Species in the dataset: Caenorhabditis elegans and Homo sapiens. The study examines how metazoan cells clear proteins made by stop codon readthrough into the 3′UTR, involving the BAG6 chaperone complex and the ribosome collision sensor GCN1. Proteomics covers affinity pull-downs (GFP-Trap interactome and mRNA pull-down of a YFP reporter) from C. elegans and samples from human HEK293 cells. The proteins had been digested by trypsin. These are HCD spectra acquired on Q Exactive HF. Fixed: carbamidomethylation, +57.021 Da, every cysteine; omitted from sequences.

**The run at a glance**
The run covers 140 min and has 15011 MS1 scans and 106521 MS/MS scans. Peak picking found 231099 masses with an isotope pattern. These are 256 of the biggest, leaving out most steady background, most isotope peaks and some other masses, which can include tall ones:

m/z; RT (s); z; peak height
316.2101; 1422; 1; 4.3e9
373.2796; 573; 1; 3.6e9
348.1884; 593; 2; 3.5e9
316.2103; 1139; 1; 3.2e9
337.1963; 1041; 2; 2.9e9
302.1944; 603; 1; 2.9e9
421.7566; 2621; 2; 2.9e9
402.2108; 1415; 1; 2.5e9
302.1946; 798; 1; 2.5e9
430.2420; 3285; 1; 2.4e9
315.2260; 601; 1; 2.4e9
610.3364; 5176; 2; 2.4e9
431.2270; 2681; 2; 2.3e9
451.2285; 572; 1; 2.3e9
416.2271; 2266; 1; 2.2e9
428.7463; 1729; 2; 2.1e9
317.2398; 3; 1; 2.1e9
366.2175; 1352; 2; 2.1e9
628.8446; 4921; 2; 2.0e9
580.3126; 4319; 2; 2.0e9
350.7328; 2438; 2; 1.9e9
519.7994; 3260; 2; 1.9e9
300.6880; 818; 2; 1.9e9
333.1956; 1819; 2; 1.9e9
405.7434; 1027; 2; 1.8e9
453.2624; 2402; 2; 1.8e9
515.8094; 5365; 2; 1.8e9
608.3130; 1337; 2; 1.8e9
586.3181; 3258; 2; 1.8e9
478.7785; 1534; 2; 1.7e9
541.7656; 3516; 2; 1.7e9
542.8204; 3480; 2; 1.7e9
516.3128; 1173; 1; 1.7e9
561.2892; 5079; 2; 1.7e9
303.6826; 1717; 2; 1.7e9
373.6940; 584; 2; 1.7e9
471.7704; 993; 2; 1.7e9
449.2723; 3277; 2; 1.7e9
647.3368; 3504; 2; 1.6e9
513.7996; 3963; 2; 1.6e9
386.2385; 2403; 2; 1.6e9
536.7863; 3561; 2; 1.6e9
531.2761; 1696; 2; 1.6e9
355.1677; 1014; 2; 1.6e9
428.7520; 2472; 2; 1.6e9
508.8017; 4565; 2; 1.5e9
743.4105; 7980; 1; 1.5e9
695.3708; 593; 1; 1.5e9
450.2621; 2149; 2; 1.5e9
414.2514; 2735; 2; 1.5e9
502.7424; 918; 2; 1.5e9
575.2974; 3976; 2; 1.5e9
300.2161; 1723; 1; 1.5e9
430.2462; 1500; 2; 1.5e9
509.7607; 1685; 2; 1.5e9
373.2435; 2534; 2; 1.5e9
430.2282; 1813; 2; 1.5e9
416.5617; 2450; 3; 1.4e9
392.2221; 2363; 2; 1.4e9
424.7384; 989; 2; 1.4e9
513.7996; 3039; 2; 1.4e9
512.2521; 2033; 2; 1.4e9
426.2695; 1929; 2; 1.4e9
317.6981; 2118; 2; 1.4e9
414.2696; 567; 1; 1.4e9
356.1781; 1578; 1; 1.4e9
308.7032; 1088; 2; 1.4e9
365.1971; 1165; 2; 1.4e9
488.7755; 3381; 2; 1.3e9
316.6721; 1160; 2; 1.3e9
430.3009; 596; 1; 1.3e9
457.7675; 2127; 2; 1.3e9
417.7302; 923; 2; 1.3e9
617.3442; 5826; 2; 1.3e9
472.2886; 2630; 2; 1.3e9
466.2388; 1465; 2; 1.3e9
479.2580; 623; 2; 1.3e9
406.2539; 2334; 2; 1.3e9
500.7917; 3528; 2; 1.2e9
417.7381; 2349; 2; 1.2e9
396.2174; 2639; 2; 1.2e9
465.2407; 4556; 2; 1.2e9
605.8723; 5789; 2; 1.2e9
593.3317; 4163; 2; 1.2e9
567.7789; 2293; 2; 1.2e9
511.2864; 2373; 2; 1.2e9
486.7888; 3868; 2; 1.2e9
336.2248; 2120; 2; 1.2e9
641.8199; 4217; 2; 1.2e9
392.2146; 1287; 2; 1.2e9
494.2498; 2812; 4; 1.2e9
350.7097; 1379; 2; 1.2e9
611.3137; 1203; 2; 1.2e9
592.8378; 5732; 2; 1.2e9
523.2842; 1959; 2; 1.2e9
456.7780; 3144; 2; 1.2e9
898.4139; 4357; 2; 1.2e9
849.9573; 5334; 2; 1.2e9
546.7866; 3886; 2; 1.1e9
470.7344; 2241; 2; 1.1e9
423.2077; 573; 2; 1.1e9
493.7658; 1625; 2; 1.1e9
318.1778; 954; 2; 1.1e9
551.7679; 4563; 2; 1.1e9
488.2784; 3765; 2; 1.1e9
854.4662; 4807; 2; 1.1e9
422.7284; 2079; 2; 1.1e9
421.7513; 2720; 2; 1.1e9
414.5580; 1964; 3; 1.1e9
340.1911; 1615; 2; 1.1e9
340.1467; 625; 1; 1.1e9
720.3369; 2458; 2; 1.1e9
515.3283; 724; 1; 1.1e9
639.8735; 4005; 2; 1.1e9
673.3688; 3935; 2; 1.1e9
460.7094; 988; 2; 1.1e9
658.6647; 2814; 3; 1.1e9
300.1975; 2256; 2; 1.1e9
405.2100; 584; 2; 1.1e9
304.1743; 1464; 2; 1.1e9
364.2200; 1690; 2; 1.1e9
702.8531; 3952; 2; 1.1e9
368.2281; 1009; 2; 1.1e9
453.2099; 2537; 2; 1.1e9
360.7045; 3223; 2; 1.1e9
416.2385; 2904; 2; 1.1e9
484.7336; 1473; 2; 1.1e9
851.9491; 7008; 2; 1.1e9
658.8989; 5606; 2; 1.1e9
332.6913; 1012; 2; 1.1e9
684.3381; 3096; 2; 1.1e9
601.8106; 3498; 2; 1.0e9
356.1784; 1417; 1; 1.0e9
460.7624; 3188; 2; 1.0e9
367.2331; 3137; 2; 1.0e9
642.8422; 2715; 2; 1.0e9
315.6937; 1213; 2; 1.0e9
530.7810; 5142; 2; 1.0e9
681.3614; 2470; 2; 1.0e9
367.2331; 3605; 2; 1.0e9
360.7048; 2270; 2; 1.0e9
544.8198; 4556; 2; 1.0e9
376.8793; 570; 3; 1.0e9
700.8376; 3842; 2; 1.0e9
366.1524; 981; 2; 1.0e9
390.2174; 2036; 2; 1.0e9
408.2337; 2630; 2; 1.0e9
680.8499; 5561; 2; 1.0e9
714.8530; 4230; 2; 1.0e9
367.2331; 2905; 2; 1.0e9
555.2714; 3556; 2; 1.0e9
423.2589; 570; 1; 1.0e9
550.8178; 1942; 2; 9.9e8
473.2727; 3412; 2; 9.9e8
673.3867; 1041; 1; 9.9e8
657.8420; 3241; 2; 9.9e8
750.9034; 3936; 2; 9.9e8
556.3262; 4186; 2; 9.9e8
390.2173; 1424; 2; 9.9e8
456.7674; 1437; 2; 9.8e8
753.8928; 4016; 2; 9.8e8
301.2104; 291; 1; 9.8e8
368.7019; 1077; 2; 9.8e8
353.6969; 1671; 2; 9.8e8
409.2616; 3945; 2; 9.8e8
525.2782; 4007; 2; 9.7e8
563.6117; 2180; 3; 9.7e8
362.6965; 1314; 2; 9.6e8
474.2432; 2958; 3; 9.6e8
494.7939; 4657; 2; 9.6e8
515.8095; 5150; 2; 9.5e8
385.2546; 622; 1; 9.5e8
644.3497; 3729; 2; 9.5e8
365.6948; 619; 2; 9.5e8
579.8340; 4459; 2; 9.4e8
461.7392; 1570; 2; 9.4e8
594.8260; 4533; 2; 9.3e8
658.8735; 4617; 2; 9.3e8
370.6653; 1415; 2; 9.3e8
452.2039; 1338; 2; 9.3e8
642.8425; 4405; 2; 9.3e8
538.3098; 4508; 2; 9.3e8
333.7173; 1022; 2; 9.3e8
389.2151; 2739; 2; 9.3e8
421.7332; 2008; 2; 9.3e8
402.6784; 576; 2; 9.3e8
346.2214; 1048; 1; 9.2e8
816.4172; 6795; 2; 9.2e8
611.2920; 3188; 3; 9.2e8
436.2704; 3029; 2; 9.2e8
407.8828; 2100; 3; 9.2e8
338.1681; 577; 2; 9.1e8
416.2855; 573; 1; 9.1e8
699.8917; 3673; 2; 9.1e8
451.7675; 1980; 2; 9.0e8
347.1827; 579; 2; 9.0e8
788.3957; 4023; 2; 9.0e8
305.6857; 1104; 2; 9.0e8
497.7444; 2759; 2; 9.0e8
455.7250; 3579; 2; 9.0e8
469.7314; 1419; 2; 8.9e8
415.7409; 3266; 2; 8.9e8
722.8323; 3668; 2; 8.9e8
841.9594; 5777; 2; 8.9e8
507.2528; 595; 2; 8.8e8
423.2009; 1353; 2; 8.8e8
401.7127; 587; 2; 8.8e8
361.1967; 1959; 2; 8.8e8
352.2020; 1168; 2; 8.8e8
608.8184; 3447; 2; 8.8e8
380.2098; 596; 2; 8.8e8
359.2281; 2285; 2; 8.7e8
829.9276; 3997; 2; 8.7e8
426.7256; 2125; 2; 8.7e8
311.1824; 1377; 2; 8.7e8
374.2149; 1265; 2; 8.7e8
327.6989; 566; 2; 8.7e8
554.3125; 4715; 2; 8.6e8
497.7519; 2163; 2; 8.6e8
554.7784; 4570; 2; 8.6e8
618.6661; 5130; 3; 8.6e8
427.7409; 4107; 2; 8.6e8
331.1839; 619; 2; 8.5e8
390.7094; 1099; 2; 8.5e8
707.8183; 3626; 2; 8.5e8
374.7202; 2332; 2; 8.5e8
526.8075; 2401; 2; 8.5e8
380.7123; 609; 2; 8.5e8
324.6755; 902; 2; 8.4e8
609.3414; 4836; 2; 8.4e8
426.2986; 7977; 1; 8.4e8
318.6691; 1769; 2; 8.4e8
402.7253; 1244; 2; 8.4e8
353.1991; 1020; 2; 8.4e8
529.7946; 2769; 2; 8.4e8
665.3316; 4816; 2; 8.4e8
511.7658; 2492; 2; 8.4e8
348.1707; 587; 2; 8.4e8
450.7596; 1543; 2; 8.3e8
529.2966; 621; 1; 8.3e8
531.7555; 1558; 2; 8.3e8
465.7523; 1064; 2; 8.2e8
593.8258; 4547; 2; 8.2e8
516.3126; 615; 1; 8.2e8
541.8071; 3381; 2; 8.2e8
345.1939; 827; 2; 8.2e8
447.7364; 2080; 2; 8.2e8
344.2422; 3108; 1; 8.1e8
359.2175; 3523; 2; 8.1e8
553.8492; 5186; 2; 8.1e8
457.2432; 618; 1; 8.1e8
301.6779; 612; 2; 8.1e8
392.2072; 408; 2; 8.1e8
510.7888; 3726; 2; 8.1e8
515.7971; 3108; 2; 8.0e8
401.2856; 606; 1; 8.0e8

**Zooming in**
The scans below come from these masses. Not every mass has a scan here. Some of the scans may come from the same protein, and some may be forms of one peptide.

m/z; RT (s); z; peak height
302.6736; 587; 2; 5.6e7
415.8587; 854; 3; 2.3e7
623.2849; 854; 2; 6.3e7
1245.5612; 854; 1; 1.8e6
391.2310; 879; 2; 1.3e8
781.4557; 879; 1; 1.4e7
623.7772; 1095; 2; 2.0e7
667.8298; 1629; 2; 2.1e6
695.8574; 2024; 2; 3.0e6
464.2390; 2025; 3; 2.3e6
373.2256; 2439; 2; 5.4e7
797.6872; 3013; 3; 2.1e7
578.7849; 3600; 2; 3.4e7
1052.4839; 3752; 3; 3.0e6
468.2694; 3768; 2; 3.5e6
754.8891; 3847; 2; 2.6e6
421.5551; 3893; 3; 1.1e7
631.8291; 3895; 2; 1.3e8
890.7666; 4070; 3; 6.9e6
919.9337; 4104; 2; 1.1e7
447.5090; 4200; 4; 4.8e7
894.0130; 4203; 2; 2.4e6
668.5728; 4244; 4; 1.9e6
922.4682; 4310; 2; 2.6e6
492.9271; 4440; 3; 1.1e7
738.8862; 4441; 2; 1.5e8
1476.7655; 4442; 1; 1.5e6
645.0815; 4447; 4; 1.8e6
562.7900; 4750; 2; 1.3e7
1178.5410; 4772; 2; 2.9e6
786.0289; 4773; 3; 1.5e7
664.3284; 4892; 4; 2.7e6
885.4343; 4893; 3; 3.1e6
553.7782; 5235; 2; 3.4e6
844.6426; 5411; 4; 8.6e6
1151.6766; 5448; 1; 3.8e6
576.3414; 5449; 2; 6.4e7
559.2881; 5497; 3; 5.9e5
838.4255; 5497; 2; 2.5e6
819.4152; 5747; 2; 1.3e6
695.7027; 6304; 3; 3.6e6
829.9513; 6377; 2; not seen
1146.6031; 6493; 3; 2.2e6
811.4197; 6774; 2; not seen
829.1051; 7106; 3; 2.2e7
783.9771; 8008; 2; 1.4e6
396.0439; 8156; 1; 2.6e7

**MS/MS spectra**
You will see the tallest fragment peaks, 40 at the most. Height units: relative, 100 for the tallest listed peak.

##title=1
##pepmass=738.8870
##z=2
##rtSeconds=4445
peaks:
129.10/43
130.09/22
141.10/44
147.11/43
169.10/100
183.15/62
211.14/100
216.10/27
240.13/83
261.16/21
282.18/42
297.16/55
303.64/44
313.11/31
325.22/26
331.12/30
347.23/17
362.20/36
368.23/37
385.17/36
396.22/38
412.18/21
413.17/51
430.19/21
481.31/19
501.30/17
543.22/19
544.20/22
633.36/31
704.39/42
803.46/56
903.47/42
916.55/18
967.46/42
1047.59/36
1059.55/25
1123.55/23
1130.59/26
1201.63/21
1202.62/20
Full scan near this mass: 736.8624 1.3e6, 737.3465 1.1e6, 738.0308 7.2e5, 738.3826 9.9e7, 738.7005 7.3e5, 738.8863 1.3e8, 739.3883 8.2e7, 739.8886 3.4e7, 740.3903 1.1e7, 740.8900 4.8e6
Putative IDs:
#1 QSDVMIVAGTLTNK - near certain
From: NADH dehydrogenase [ubiquinone] iron-sulfur protein 7, mitochondrial (NDUFS7, O75251, Homo sapiens)
Ions assigned:
129.10 y1-H2O
130.09 y1-NH3
147.11 y1
216.10 b2
261.16 y2
313.11 b3-H2O
331.12 b3
362.20 y3
412.18 b4-H2O
413.17 b4-NH3
430.19 b4
543.22 b5-H2O
544.20 b5-NH3
633.36 y6
704.39 y7
803.46 y8
916.55 y9
1047.59 y10

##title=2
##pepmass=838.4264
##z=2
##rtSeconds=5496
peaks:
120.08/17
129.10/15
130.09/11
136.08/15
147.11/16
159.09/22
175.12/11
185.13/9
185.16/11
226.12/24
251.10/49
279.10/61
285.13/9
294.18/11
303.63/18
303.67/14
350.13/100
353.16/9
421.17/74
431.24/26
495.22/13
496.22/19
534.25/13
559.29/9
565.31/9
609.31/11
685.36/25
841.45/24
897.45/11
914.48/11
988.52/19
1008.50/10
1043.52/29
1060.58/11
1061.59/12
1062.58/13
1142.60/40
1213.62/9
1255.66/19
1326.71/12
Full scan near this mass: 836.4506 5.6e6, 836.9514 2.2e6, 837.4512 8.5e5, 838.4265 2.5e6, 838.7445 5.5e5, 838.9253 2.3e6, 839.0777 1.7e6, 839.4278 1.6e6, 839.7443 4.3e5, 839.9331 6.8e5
Putative IDs:
#1 DYAAIVEQNLQHFK - near certain
From: Dermatan-sulfate epimerase (DSE, Q9UL01, Homo sapiens)
Ions assigned:
120.08 imm. F
129.10 y1-H2O
130.09 y1-NH3
136.08 imm. Y
147.11 y1
185.13 internal-AI
251.10 a2
279.10 b2
285.13 internal-HF
294.18 y2
350.13 b3
421.17 b4
431.24 y3
534.25 b5
559.29 y4
897.45 y7-NH3
914.48 y7
1043.52 y8
1142.60 y9
1255.66 y10
1326.71 y11

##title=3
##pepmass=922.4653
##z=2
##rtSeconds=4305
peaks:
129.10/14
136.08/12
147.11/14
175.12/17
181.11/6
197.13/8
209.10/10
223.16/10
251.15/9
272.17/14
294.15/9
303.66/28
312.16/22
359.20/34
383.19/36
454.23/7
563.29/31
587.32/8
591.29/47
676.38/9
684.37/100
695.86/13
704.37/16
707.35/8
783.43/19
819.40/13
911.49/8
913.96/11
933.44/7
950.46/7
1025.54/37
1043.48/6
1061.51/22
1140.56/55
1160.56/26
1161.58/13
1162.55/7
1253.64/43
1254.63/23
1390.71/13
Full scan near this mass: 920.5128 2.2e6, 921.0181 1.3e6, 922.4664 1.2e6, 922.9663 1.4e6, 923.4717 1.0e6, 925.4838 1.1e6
Putative IDs:
#1 (pyro)-QSIAAHLDNQVPVESPR - near certain
From: Small ribosomal subunit protein mS29 (DAP3, P51398, Homo sapiens)
Ions assigned:
175.12 y1
181.11 internal-AH-CO
197.13 internal-VP
209.10 internal-AH
223.16 internal-HL-CO
251.15 internal-HL
272.17 y2
294.15 b3-H2O
312.16 b3
359.20 y3
383.19 b4
454.23 b5
563.29 a6
587.32 y5
591.29 b6
676.38 a7
684.37 y6
695.86 y12++
704.37 b7
783.43 y7
819.40 b8
911.49 y8
913.96 prec-NH3++
933.44 b9
1025.54 y9
1043.48 b10-H2O
1061.51 b10
1140.56 y10
1160.56 b11
1253.64 y11
1390.71 y12

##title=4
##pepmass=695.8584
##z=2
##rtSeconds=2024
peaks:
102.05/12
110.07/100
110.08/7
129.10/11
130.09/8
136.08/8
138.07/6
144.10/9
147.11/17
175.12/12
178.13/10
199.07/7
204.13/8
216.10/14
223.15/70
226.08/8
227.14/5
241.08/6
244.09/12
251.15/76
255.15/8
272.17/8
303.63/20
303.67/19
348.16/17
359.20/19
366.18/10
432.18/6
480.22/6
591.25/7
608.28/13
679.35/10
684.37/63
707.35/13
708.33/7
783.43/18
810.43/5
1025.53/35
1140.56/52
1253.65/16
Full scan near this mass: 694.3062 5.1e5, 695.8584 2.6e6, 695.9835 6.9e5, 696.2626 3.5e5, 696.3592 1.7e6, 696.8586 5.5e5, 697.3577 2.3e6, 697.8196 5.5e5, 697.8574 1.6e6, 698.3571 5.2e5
Compared with scan 3, this peptide measures about 453.21 Da lighter. Shared peaks include that scan's y1, y2, y3, y6, y7, y9, y10 and y11. Shifted by that mass: scan 3's b7 to 251.15 (b2 here), b8 to 366.18 (b3 here), b9 to 480.22 (b4 here), b11 to 707.35 (b6 here).
Putative IDs:
#1 HLDNQVPVESPR - near certain
From: Small ribosomal subunit protein mS29 (DAP3, P51398, Homo sapiens)
Ions assigned:
102.05 imm. E
110.07 imm. H
175.12 y1
223.15 a2
251.15 b2
255.15 y2-NH3
272.17 y2
348.16 b3-H2O
359.20 y3
366.18 b3
480.22 b4
591.25 b5-NH3
608.28 b5
679.35 a6
684.37 y6
707.35 b6
783.43 y7
1025.53 y9
1140.56 y10
1253.65 y11

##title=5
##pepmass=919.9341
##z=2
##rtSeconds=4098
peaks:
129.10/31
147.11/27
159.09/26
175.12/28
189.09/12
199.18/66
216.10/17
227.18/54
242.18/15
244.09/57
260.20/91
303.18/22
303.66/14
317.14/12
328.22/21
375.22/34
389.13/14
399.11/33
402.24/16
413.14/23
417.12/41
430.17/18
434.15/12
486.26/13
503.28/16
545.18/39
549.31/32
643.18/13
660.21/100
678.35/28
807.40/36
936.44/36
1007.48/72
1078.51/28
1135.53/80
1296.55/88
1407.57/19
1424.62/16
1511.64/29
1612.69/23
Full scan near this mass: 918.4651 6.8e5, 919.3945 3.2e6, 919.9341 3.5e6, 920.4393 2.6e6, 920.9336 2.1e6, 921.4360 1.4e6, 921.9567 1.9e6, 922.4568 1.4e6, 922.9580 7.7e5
Putative IDs:
#1 LLTSQ(deam)CGAAEEEFVQR - very likely
From: Small ribosomal subunit protein uS9m (MRPS9, P82933, Homo sapiens)
Ions assigned:
175.12 y1
189.09 internal-TS
199.18 a2
227.18 b2
303.18 y2
328.22 b3
402.24 y3
549.31 y4
678.35 y5
807.40 y6
936.44 y7
1007.48 y8
1078.51 y9
1135.53 y10
1407.57 y12-NH3
1424.62 y12
1511.64 y13
1612.69 y14

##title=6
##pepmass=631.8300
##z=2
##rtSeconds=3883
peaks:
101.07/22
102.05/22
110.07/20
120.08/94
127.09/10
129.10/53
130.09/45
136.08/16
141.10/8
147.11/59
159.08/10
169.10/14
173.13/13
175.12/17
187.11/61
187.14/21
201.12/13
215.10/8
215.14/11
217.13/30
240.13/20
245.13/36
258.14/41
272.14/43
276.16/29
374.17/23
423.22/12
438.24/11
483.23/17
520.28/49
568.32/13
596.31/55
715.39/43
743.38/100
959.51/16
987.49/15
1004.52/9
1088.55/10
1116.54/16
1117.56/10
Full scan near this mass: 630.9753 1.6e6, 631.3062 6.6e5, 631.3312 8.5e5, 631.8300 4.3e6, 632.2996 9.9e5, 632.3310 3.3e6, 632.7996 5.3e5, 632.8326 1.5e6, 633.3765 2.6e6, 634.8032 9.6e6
Putative IDs:
#1 RDPNLFPFEK - near certain
From: Large ribosomal subunit protein mL40 (MRPL40, Q9NQ50, Homo sapiens)
Ions assigned:
102.05 imm. E
120.08 imm. F
129.10 y1-H2O
130.09 y1-NH3
147.11 y1
217.13 internal-FP-CO
245.13 internal-FP
258.14 y2-H2O
272.14 b2
276.16 y2
374.17 internal-PFE
423.22 y3
483.23 b4
520.28 y4
568.32 a5
596.31 b5
715.39 a6
743.38 b6
1088.55 y9-H2O
1116.54 b9

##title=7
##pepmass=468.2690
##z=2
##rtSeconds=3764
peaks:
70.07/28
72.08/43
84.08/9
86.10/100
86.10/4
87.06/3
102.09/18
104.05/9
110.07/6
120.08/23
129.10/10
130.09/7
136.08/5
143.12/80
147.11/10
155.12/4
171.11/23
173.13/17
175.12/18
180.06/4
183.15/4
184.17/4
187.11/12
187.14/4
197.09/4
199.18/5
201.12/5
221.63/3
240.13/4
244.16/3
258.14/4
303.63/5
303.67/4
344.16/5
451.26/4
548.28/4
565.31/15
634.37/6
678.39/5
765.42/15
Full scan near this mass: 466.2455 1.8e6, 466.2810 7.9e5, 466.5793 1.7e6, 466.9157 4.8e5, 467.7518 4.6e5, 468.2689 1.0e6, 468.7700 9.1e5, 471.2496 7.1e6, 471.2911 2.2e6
Putative IDs:
#1 GLSLNYIR - near certain
From: Solute carrier family 25 member 16 (SLC25A16, P16260, Homo sapiens)
Ions assigned:
86.10 imm. L/I
87.06 imm. N
136.08 imm. Y
143.12 a2
171.11 b2
173.13 internal-LS-CO
175.12 y1
201.12 internal-LS
240.13 b3-H2O
258.14 b3
451.26 y3
548.28 y4-NH3
565.31 y4
678.39 y5
765.42 y6

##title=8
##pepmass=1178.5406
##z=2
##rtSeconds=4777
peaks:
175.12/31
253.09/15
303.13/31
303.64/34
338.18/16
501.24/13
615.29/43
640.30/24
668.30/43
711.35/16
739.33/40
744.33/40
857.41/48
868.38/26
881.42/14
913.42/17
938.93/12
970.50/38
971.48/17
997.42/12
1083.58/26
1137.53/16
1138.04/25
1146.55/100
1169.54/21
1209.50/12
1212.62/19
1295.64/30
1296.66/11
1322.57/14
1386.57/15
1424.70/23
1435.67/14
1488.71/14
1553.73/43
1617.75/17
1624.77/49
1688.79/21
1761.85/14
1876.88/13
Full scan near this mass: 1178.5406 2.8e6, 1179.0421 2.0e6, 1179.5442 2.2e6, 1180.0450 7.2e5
Putative IDs:
#1 SSAGIDHAEEM(ox)ELLLENYYR - near certain
From: Magnesium transporter MRS2 homolog, mitochondrial (MRS2, Q9HD23, Homo sapiens)
Ions assigned:
175.12 y1
253.09 internal-DH
303.13 b4
338.18 y2
501.24 y3
615.29 y4
640.30 a7
668.30 b7
739.33 b8
744.33 y5
857.41 y6
868.38 b9
881.42 y14-CH4SO++
913.42 y14++
970.50 y7
997.42 b10
1083.58 y8
1146.55 prec-CH4SO++
1169.54 prec-H2O++
1209.50 b12-CH4SO
1212.62 y9
1386.57 b13
1424.70 y11-CH4SO
1435.67 b14-CH4SO
1488.71 y11
1617.75 y12
1624.77 y13-CH4SO
1688.79 y13
1761.85 y14-CH4SO
1876.88 y15-CH4SO

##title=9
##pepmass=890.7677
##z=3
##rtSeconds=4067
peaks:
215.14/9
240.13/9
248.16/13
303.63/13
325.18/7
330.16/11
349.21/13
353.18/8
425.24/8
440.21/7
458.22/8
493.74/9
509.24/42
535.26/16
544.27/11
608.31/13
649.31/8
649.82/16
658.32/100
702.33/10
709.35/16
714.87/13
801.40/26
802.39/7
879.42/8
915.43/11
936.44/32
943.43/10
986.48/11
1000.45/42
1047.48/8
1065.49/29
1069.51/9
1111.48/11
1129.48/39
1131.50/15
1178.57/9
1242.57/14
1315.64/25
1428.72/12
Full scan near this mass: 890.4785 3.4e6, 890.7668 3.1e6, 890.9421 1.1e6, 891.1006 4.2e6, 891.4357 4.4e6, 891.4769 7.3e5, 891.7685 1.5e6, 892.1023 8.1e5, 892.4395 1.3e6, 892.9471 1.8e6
Putative IDs:
#1 ALNEHHVNATLDLIEGSM(ox)TVCTTK - near certain
From: KRR1 small subunit processome component homolog (KRR1, Q13601, Homo sapiens)
Ions assigned:
215.14 internal-TL
248.16 y2
330.16 internal-TLD
349.21 y3
458.22 b8++
493.74 b9++
509.24 y4
535.26 b10-H2O++
544.27 b10++
608.31 y5
649.31 b12-H2O++
649.82 b12-NH3++
658.32 b12++
702.33 b6
709.35 y6
714.87 b13++
801.40 b7
879.42 y8-CH4SO
915.43 b8
936.44 y9-CH4SO
943.43 y8
986.48 b9
1000.45 y9
1065.49 y10-CH4SO
1069.51 b10-H2O
1111.48 y10-H2O
1129.48 y10
1178.57 y11-CH4SO
1242.57 y11
1315.64 b12
1428.72 b13

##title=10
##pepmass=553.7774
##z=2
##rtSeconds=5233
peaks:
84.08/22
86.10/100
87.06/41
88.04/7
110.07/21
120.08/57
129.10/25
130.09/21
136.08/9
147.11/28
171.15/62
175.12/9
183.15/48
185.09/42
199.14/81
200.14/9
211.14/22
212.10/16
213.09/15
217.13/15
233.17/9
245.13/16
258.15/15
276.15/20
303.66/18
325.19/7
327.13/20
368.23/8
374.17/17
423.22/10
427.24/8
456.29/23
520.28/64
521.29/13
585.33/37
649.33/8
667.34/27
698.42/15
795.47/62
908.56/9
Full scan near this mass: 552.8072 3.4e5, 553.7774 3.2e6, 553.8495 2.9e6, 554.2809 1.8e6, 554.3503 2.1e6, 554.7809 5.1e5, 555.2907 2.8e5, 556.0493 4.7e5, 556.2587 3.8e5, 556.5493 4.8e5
Against scan 6, the neutral mass is about 156.11 Da lighter. Shared peaks include that scan's y1, y2, y3 and y4. Shifted by that mass: scan 6's b4 to 327.13 (b3 here).
Putative IDs:
#1 DPNLFPFEK - near certain
From: Large ribosomal subunit protein mL40 (MRPL40, Q9NQ50, Homo sapiens)
Ions assigned:
84.08 imm. K-NH3
86.10 imm. L/I
87.06 imm. N
88.04 a1
120.08 imm. F
129.10 y1-H2O
130.09 y1-NH3
147.11 y1
185.09 a2
212.10 internal-PN
213.09 b2
217.13 internal-FP-CO
245.13 internal-FP
258.15 y2-H2O
276.15 y2
325.19 internal-PNL
327.13 b3
374.17 internal-PFE
423.22 y3
520.28 y4
649.33 y5-H2O
667.34 y5
Looks chimeric with: VVLPIEAPIR (2+, m/z 553.85): y1 175.12, b2 199.14, y4 456.29, y5 585.33, y6 698.42, y7 795.47, y8 908.56

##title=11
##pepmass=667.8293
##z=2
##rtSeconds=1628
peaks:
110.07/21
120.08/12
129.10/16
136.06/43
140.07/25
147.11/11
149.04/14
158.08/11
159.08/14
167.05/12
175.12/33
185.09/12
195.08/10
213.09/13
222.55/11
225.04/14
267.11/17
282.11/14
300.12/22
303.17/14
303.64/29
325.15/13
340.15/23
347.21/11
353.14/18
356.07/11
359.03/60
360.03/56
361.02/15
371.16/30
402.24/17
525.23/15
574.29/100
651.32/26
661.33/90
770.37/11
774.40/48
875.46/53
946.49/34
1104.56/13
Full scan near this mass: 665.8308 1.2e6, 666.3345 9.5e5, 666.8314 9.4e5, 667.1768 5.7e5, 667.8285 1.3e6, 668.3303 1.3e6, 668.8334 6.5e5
Putative IDs:
#1 ETSAATLSPGASSR - near certain
From: Testis-expressed protein 264 (TEX264, Q9Y6I9, Homo sapiens)
Ions assigned:
159.08 internal-SA
175.12 y1
185.09 internal-SP
213.09 b2-H2O
300.12 b3-H2O
371.16 b4-H2O
574.29 y6
661.33 y7
774.40 y8
875.46 y9
946.49 y10
1104.56 y12

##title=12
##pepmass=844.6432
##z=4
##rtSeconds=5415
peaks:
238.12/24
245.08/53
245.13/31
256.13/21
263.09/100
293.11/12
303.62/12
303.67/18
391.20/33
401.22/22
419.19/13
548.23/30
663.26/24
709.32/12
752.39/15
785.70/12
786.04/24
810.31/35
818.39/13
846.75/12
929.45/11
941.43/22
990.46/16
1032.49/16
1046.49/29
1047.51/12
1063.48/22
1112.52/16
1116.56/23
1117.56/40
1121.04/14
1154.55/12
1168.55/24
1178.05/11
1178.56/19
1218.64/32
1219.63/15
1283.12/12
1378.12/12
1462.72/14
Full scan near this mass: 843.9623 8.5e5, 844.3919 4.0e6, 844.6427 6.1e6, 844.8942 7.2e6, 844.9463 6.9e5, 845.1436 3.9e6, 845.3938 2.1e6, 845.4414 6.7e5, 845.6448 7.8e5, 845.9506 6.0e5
Putative IDs: not identified

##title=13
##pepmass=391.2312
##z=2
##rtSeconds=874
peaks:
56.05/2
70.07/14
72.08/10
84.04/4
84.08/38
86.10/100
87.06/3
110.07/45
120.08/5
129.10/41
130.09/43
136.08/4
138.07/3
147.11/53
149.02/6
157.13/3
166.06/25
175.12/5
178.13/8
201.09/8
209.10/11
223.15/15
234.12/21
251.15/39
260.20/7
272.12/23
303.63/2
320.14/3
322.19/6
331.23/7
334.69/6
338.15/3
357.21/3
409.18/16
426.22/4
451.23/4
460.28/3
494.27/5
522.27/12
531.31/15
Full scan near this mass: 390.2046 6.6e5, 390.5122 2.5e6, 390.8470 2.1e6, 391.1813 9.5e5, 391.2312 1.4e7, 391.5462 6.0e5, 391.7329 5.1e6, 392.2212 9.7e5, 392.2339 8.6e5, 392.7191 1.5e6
Putative IDs:
#1 LHAEAIK - near certain
From: Large ribosomal subunit protein mL40 (MRPL40, Q9NQ50, Homo sapiens)
Ions assigned:
84.04 imm. E-H2O
84.08 imm. K-NH3
86.10 imm. L/I
110.07 imm. H
129.10 y1-H2O
130.09 y1-NH3
147.11 y1
201.09 internal-AE
209.10 internal-HA
223.15 a2
251.15 b2
260.20 y2
272.12 internal-AEA
320.14 internal-HAE-H2O
322.19 b3
331.23 y3
334.69 y6++
338.15 internal-HAE
409.18 internal-HAEA
451.23 b4
460.28 y4
494.27 a5
522.27 b5
531.31 y5

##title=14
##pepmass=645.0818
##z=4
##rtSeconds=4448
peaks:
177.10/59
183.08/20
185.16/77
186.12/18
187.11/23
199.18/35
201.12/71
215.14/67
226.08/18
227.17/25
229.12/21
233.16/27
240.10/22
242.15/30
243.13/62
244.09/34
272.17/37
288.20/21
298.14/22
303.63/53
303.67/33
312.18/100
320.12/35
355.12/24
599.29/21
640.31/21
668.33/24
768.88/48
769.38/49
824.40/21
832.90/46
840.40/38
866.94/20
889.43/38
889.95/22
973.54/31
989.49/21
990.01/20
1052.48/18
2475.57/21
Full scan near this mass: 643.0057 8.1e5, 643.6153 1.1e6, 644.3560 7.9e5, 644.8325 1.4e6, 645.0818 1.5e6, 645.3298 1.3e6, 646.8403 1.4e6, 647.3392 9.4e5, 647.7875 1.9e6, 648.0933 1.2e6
Putative IDs:
#1 LEQDLSIIQSIQRPDAEGAAEHR at M+1 - very likely
From: Protein CASP (CUX1, Q13948, Homo sapiens)
Ions assigned:
215.14 a2
243.13 b2
312.18 y2
640.31 y6
668.33 b6-H2O
768.88 y14++
769.38 y14++ isotope
824.40 y15-NH3++
832.90 y15++
840.40 y8
889.43 y16++
989.49 y18++
1052.48 y10

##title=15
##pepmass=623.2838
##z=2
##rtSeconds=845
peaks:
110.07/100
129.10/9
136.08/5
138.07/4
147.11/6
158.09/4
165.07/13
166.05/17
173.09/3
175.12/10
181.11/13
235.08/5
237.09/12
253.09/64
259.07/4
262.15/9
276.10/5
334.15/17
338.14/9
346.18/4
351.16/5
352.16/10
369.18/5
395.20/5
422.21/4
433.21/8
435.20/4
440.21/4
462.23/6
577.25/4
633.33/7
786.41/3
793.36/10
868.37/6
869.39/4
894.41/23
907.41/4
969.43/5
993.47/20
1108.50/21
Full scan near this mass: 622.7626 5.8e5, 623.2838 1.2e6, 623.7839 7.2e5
Putative IDs:
#1 HDVTCTVSGGGR - near certain
From: Small ribosomal subunit protein uS9m (MRPS9, P82933, Homo sapiens)
Ions assigned:
110.07 imm. H
158.09 y1-NH3
175.12 y1
235.08 b2-H2O
253.09 b2
334.15 b3-H2O
346.18 y4
352.16 b3
433.21 y5
435.20 b4-H2O
633.33 y7
793.36 y8
894.41 y9
993.47 y10
1108.50 y11

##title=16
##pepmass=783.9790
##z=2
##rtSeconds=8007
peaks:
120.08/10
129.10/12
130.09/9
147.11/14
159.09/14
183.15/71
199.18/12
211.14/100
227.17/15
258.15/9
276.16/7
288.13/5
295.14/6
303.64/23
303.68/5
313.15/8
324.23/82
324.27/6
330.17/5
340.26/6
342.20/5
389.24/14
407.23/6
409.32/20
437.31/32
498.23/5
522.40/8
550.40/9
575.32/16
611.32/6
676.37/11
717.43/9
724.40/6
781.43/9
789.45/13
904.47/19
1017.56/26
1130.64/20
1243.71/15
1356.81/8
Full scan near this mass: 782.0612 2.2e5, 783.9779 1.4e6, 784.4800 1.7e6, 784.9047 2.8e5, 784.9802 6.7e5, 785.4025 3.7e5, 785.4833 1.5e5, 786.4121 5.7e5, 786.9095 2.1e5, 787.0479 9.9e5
Putative IDs:
#1 LPLLLLDLTWLEK - near certain
From: NADH-ubiquinone oxidoreductase chain 5 (MT-ND5, P03915, Homo sapiens)
Ions assigned:
129.10 y1-H2O
130.09 y1-NH3
147.11 y1
159.09 imm. W
183.15 a2
199.18 internal-LL-CO
211.14 b2
227.17 internal-LL
258.15 y2-H2O
276.16 y2
288.13 internal-TW
324.23 b3
330.17 internal-DLT
340.26 internal-LLL
342.20 internal-LLD
389.24 y3
409.32 a4
437.31 b4
522.40 a5
550.40 b5
575.32 y4
676.37 y5
789.45 y6
904.47 y7
1017.56 y8
1130.64 y9
1356.81 y11

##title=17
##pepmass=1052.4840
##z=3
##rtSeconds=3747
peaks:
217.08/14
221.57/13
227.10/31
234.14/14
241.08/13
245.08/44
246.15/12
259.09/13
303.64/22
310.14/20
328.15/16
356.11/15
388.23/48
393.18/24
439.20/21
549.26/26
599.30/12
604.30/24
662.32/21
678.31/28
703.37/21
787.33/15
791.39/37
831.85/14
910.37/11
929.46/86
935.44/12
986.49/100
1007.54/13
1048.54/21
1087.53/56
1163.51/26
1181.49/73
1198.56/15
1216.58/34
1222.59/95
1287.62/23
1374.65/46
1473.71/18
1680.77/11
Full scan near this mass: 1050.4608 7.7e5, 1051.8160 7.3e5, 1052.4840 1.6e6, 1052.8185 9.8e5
Putative IDs: no reliable match

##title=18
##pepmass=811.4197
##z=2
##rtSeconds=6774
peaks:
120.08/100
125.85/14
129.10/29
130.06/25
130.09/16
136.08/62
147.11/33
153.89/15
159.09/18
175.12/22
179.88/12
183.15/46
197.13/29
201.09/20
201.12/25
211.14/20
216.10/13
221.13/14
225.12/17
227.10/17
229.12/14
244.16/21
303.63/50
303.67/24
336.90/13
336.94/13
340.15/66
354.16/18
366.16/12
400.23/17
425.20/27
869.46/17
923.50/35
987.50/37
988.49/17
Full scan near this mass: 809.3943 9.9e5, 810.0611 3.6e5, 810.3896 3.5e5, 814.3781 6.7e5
Putative IDs:
#1 (pyro)-QLEAPLPPMM(ox)ASLPK - toss-up
#2 (pyro)-QLEAPLPPM(ox)MASLPK - toss-up
From: Magnesium transporter MRS2 homolog, mitochondrial (MRS2, Q9HD23, Homo sapiens)
Ions assigned, assuming the first:
129.10 y1-H2O
130.09 y1-NH3
147.11 y1
197.13 a2
225.12 b2
244.16 y2
354.16 b3
425.20 b4
923.50 y9-CH4SO
987.50 y9

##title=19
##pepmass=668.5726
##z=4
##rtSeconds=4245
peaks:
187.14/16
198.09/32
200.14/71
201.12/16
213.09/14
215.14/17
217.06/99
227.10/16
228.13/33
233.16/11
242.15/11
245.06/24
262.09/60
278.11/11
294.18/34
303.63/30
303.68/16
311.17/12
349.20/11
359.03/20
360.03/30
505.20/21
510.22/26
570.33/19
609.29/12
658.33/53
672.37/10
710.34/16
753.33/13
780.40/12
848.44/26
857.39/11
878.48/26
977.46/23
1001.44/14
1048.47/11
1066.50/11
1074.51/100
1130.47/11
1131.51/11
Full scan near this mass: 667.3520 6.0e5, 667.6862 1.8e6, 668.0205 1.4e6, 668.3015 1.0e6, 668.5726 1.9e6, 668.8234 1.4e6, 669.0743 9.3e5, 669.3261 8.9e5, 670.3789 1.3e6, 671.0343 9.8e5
Putative IDs: unidentified

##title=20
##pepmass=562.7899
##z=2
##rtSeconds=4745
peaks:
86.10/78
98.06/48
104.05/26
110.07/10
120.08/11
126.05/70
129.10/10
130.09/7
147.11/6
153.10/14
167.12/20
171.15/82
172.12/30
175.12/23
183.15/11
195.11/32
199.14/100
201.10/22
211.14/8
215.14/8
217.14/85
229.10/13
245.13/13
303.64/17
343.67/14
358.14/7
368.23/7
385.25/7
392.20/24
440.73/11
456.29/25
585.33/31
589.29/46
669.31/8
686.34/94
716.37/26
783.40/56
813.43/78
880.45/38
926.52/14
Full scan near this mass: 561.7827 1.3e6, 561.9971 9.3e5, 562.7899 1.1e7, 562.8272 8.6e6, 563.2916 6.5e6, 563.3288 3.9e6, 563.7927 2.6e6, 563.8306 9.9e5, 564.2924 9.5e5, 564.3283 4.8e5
Putative IDs:
#1 MLPPPPMWR - near certain
From: RNA-binding protein with serine-rich domain 1 (RNPS1, Q15287, Homo sapiens)
Ions assigned:
86.10 imm. L/I
104.05 imm. M
167.12 internal-PP-CO
175.12 y1
183.15 internal-LP-CO
195.11 internal-PP
201.10 internal-PM-CO
211.14 internal-LP
217.14 a2
229.10 internal-PM
245.13 b2
343.67 y5++
392.20 y6++
440.73 y7++
589.29 y4
669.31 y5-NH3
686.34 y5
783.40 y6
880.45 y7

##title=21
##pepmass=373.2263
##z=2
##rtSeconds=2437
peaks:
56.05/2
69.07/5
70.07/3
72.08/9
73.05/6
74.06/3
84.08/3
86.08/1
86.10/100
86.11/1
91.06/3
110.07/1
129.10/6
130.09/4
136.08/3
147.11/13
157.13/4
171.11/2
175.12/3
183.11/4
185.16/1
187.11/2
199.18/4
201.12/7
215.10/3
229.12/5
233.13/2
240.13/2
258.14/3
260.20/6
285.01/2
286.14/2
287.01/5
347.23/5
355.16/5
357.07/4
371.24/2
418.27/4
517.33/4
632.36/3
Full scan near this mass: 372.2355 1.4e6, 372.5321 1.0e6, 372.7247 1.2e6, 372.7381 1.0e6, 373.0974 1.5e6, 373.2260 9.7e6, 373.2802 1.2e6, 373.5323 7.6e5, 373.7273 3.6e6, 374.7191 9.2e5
Putative IDs:
#1 IDVASIK - near certain
From: KRR1 small subunit processome component homolog (KRR1, Q13601, Homo sapiens)
Ions assigned:
72.08 imm. V
84.08 imm. K-NH3
86.10 imm. L/I
129.10 y1-H2O
130.09 y1-NH3
147.11 y1
171.11 internal-VA
187.11 internal-DV-CO
201.12 a2
215.10 internal-DV
229.12 b2
240.13 internal-VAS-H2O
258.14 internal-VAS
260.20 y2
286.14 internal-DVA
347.23 y3
418.27 y4
517.33 y5
632.36 y6

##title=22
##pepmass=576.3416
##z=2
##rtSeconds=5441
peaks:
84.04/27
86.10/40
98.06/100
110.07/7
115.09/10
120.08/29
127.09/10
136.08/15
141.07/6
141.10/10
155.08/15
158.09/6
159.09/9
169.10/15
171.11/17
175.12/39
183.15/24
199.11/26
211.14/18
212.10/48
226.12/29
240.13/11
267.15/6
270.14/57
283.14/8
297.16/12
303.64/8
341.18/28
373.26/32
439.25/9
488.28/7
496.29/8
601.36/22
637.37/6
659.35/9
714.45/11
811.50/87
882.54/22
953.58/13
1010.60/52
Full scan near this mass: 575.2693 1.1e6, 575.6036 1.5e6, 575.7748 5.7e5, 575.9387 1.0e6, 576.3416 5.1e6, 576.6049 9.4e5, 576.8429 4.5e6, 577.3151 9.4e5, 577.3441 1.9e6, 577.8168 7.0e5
Putative IDs:
#1 TPAALIPEALR - near certain
From: Prolyl 3-hydroxylase 3 (P3H3, Q8IVL6, Homo sapiens)
Ions assigned:
84.04 imm. E-H2O
86.10 imm. L/I
158.09 y1-NH3
171.11 a2
175.12 y1
199.11 b2
240.13 internal-PAA
270.14 b3
341.18 b4
488.28 y4
811.50 y7
882.54 y8
953.58 y9

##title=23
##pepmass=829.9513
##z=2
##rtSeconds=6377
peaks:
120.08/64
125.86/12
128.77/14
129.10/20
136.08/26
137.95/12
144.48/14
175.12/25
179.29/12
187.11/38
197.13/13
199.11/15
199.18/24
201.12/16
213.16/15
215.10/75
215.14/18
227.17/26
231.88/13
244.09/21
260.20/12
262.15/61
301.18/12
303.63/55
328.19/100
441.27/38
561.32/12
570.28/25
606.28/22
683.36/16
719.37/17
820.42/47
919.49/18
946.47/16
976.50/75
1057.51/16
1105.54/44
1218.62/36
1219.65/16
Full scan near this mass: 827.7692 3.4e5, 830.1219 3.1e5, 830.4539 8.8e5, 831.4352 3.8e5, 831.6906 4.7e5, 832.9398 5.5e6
Putative IDs:
#1 DVLLLEGVTLTQDSR - near certain
From: Prolyl 3-hydroxylase 3 (P3H3, Q8IVL6, Homo sapiens)
Ions assigned:
175.12 y1
187.11 a2
197.13 internal-TL-H2O
199.18 internal-LL-CO
201.12 internal-VT
213.16 internal-VL
215.10 b2
215.14 internal-TL
227.17 internal-LL
244.09 internal-QD
262.15 y2
328.19 b3
441.27 b4
606.28 y5
719.37 y6
820.42 y7
919.49 y8
976.50 y9
1105.54 y10
1218.62 y11

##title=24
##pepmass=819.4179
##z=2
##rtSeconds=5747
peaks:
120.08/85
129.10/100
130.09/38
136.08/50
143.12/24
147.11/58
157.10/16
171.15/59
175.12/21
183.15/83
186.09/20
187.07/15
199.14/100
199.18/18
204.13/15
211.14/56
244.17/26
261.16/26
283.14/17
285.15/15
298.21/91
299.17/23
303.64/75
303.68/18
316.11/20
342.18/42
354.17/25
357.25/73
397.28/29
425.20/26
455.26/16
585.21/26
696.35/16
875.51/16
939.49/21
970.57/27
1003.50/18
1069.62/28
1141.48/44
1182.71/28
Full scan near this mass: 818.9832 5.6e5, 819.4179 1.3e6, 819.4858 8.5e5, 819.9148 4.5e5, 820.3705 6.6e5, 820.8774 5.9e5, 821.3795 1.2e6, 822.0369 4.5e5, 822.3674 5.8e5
Putative IDs:
#1 (pyro)-QLEAPLPPM(ox)M(ox)ASLPK - very likely
From: Magnesium transporter MRS2 homolog, mitochondrial (MRS2, Q9HD23, Homo sapiens)
Ions assigned:
129.10 y1-H2O
130.09 y1-NH3
147.11 y1
244.17 y2
354.17 b3
357.25 y3
425.20 b4
939.49 y9-CH4SO
1003.50 y9
Looks chimeric with: GVQGIIVVNTEGIPIK (2+, m/z 818.98): b2 157.10, b3 285.15, b4 342.18, b5 455.26, y10 1069.62, y11 1182.71

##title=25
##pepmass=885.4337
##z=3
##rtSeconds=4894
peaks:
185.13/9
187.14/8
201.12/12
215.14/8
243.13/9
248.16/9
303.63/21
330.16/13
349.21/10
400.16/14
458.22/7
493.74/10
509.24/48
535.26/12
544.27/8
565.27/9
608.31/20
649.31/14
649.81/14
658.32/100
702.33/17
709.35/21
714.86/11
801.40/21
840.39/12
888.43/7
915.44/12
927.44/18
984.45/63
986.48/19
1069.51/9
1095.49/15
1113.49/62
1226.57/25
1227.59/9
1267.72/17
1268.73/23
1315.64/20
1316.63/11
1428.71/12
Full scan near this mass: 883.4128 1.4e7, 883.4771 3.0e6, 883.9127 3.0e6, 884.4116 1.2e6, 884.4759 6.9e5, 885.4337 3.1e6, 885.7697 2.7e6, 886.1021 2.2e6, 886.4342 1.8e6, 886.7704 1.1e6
Against scan 9, the neutral mass is about 16.00 Da lighter. Recurring here: scan 9's b12++, b13, b13++, y2, y3, y4, y5 and y6. Shifted by that mass: scan 9's y8 to 927.44, y9 to 984.45, y10 to 1113.49, y11 to 1226.57.
Putative IDs:
#1 ALNEHHVNATLDLIEGSMTVCTTK - near certain
From: KRR1 small subunit processome component homolog (KRR1, Q13601, Homo sapiens)
Ions assigned:
185.13 b2
187.14 internal-TL-CO
201.12 internal-TV
215.14 internal-TL
243.13 internal-IE
248.16 y2
330.16 internal-TLD
349.21 y3
458.22 b8++
493.74 b9++
509.24 y4
535.26 b10-H2O++
544.27 b10++
565.27 b5
608.31 y5
649.31 b12-H2O++
649.81 b12-NH3++
658.32 b12++
702.33 b6
709.35 y6
714.86 b13++
801.40 b7
840.39 y7
915.44 b8
927.44 y8
984.45 y9
986.48 b9
1069.51 b10-H2O
1095.49 y10-H2O
1113.49 y10
1226.57 y11
1315.64 b12
1428.71 b13

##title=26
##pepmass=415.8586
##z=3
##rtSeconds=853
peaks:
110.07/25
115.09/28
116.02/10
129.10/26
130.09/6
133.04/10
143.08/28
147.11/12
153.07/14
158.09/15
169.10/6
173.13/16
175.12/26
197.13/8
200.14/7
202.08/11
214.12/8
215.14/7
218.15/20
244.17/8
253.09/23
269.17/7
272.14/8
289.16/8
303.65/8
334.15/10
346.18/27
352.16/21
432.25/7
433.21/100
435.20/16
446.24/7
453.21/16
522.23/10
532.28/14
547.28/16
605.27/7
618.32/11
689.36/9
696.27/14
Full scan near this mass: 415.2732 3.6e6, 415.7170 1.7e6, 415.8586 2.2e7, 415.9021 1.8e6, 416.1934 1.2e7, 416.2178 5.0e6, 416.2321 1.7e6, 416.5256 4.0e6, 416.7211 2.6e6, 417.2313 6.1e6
The same neutral mass as scan 15, in a different charge state and at about the same time. Shared peaks include that scan's b2, b3, y1, y4 and y5.
Putative IDs:
#1 HDVTCTVSGGGR - near certain
From: Small ribosomal subunit protein uS9m (MRPS9, P82933, Homo sapiens)
Ions assigned:
110.07 imm. H
133.04 imm. C(cam)
158.09 y1-NH3
175.12 y1
202.08 internal-SGG
253.09 b2
272.14 y3-NH3
289.16 y3
334.15 b3-H2O
346.18 y4
352.16 b3
433.21 y5
435.20 b4-H2O
453.21 b4
532.28 y6
696.27 b6-H2O

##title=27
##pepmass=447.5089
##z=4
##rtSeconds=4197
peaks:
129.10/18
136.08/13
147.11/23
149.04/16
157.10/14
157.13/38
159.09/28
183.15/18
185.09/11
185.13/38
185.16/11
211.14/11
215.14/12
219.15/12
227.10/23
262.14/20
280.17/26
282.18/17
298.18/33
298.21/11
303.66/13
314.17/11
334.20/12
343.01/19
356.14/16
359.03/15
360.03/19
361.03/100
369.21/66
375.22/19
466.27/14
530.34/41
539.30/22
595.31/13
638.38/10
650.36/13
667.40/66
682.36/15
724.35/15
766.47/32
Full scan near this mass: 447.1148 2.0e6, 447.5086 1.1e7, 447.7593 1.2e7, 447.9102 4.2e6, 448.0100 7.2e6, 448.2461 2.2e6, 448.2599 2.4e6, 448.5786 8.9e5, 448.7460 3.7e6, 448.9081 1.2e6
Putative IDs:
#1 SPIAPEELALVHNLRK - near certain
From: Small ribosomal subunit protein mS29 (DAP3, P51398, Homo sapiens)
Ions assigned:
129.10 y1-H2O
147.11 y1
157.10 a2
157.13 internal-IA-CO
183.15 internal-PI-CO
185.09 b2
185.13 internal-IA
211.14 internal-PI
227.10 internal-PE
280.17 b3-H2O
282.18 internal-PIA
298.18 b3
298.21 internal-LAL
314.17 internal-ELA
334.20 y5++
356.14 internal-PEE
369.21 b4
375.22 y6-NH3++
466.27 b5
530.34 y4
595.31 b6
667.40 y5
724.35 b7
766.47 y6

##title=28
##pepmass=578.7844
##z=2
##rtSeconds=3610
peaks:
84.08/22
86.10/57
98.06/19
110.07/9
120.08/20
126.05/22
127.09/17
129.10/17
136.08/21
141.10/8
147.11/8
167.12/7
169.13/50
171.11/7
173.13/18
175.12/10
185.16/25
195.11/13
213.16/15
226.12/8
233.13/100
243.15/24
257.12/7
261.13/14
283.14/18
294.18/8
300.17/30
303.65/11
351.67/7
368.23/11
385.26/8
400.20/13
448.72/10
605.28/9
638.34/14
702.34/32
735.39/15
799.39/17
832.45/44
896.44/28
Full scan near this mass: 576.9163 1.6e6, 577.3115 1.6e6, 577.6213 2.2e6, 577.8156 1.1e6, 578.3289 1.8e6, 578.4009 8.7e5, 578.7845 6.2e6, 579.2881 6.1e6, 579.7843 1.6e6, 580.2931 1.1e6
Putative IDs:
#1 M(ox)LPPPPM(ox)WR - near certain
From: RNA-binding protein with serine-rich domain 1 (RNPS1, Q15287, Homo sapiens)
Ions assigned:
86.10 imm. L/I
175.12 y1
233.13 a2
261.13 b2
294.18 b3-CH4SO
351.67 y5++
400.20 y6++
448.72 y7++
605.28 y4
638.34 y5-CH4SO
702.34 y5
735.39 y6-CH4SO
799.39 y6
832.45 y7-CH4SO
896.44 y7

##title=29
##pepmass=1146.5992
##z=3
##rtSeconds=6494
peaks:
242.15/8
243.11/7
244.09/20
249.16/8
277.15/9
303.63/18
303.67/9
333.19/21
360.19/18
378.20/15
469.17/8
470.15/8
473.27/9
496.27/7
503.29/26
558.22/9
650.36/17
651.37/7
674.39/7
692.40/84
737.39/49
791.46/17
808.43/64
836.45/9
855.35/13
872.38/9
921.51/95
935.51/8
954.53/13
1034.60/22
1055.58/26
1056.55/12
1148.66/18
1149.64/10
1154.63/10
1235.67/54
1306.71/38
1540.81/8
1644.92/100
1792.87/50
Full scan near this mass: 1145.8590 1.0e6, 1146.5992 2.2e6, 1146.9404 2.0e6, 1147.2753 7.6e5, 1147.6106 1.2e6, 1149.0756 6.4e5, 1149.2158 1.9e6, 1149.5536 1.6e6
Putative IDs: none found

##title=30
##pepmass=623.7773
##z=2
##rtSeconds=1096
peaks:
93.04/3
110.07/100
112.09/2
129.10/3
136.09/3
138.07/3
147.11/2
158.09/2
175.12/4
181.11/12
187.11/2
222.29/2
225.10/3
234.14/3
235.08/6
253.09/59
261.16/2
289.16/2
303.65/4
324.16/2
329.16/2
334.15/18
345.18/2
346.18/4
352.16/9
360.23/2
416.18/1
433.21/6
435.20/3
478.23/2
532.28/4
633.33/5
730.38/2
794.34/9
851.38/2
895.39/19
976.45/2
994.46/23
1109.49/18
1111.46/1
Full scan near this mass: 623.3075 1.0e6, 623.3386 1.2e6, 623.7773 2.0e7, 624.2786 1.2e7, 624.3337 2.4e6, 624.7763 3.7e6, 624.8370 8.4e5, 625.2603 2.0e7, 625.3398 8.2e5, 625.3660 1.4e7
Putative IDs: no reliable match

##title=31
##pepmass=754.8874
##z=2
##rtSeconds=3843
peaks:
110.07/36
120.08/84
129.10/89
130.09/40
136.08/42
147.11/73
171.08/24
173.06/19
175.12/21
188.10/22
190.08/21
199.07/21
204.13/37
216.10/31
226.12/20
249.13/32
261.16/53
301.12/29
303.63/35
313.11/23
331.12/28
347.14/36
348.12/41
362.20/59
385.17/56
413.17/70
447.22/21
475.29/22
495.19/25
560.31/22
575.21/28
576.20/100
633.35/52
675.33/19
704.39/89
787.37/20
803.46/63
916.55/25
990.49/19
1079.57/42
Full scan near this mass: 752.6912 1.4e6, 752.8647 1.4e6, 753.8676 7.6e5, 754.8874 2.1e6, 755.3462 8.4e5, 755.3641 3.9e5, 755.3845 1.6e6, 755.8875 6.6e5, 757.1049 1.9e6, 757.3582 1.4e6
Against scan 1, the neutral mass is about 32.00 Da heavier. Shared peaks include that scan's b3, y1, y2, y3, y6, y7, y8 and y9. Shifted by that mass: that scan's y10 to 1079.57.
Putative IDs:
#1 QSDVM(diox)IVAGTLTNK - very likely
From: NADH dehydrogenase [ubiquinone] iron-sulfur protein 7, mitochondrial (NDUFS7, O75251, Homo sapiens)
Ions assigned:
129.10 y1-H2O
130.09 y1-NH3
147.11 y1
188.10 a2
199.07 b2-NH3
216.10 b2
261.16 y2
313.11 b3-H2O
331.12 b3
362.20 y3
413.17 b4-NH3
475.29 y4
575.21 b5-H2O
576.20 b5-NH3
633.35 y6
704.39 y7
787.37 b7-H2O
803.46 y8
916.55 y9
1079.57 y10

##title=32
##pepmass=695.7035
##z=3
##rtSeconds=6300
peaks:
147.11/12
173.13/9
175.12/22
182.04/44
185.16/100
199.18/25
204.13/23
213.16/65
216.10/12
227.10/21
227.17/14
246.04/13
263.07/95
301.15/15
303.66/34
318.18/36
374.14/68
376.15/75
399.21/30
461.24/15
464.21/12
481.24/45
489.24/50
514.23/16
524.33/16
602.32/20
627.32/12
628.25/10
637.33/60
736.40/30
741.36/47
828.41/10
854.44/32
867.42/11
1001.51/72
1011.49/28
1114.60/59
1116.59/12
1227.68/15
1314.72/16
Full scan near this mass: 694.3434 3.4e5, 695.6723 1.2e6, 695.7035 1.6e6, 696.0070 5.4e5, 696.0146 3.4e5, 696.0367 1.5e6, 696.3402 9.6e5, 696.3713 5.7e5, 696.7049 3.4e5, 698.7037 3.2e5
Putative IDs:
#1 VLIDDSQSIIFINLDSHR - near certain
From: Magnesium transporter MRS2 homolog, mitochondrial (MRS2, Q9HD23, Homo sapiens)
Ions assigned:
175.12 y1
185.16 a2
213.16 b2
399.21 y3
514.23 y4
627.32 y5
741.36 y6
854.44 y7
1001.51 y8
1114.60 y9
1227.68 y10
1314.72 y11

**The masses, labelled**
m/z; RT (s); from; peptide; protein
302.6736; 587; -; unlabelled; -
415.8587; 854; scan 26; HDVTCTVSGGGR; MRPS9
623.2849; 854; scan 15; HDVTCTVSGGGR; MRPS9
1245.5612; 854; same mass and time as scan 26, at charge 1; HDVTCTVSGGGR; MRPS9
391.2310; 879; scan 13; LHAEAIK; MRPL40
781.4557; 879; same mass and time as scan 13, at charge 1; LHAEAIK; MRPL40
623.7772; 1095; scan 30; unlabelled; -
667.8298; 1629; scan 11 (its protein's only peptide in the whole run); ETSAATLSPGASSR; TEX264 (rests on one peptide)
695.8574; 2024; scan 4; HLDNQVPVESPR; DAP3
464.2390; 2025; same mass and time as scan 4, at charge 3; HLDNQVPVESPR; DAP3
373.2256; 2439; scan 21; IDVASIK; KRR1
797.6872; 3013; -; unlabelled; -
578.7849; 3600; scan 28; M(ox)LPPPPM(ox)WR; RNPS1
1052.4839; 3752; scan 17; unlabelled; -
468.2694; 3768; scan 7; GLSLNYIR; SLC25A16
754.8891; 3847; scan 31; QSDVM(diox)IVAGTLTNK; NDUFS7
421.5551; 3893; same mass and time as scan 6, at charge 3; RDPNLFPFEK; MRPL40
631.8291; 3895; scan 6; RDPNLFPFEK; MRPL40
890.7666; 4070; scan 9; ALNEHHVNATLDLIEGSM(ox)TVCTTK; KRR1
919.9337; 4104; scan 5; LLTSQ(deam)CGAAEEEFVQR; MRPS9
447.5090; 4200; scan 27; SPIAPEELALVHNLRK; DAP3
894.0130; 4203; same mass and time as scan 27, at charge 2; SPIAPEELALVHNLRK; DAP3
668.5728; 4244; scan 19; unlabelled; -
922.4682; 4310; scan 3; (pyro)-QSIAAHLDNQVPVESPR; DAP3
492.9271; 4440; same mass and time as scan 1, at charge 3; QSDVMIVAGTLTNK; NDUFS7
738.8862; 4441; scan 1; QSDVMIVAGTLTNK; NDUFS7
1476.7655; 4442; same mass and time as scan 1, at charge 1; QSDVMIVAGTLTNK; NDUFS7
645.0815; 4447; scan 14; LEQDLSIIQSIQRPDAEGAAEHR at M+1; CUX1
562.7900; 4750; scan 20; MLPPPPMWR; RNPS1
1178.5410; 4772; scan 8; SSAGIDHAEEM(ox)ELLLENYYR; MRS2
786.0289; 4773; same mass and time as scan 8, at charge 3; SSAGIDHAEEM(ox)ELLLENYYR; MRS2
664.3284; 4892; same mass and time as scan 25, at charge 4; ALNEHHVNATLDLIEGSMTVCTTK; KRR1
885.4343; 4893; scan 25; ALNEHHVNATLDLIEGSMTVCTTK; KRR1
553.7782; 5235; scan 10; DPNLFPFEK; MRPL40
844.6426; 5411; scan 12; unlabelled; -
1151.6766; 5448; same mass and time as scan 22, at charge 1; TPAALIPEALR; P3H3
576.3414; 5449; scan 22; TPAALIPEALR; P3H3
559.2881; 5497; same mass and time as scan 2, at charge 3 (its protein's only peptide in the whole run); DYAAIVEQNLQHFK; DSE (rests on one peptide)
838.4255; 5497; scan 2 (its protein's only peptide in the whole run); DYAAIVEQNLQHFK; DSE (rests on one peptide)
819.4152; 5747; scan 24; (pyro)-QLEAPLPPM(ox)M(ox)ASLPK; MRS2
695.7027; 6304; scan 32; VLIDDSQSIIFINLDSHR; MRS2
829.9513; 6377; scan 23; DVLLLEGVTLTQDSR; P3H3
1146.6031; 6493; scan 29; unlabelled; -
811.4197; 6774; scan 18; (pyro)-QLEAPLPPMM(ox)ASLPK (site uncertain); MRS2
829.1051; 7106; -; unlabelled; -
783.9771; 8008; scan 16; LPLLLLDLTWLEK; MT-ND5
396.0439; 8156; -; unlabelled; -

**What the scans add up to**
- Scans 3, 4 and 27: 3 peptides of Small ribosomal subunit protein mS29 (DAP3, P51398, Homo sapiens). These scans cover residues 30-46 and 280-295 of its 398 residues.
- Scans 5, 15 and 26: 2 peptides of Small ribosomal subunit protein uS9m (MRPS9, P82933, Homo sapiens). These scans cover residues 228-243 and 326-337 of its 396 residues.
- Scans 6, 10 and 13: 3 peptides of Large ribosomal subunit protein mL40 (MRPL40, Q9NQ50, Homo sapiens). These scans cover residues 157-173 of its 206 residues.
- Scans 8, 18, 24 and 32: 3 peptides of Magnesium transporter MRS2 homolog, mitochondrial (MRS2, Q9HD23, Homo sapiens). These scans cover residues 282-301, 315-332 and 399-413 of its 443 residues.
- Scans 9, 21 and 25: 2 peptides of KRR1 small subunit processome component homolog (KRR1, Q13601, Homo sapiens). These scans cover residues 82-105 and 341-347 of its 381 residues.
- Scans 22 and 23: 2 peptides of Prolyl 3-hydroxylase 3 (P3H3, Q8IVL6, Homo sapiens). These scans cover residues 408-418 and 445-459 of its 736 residues.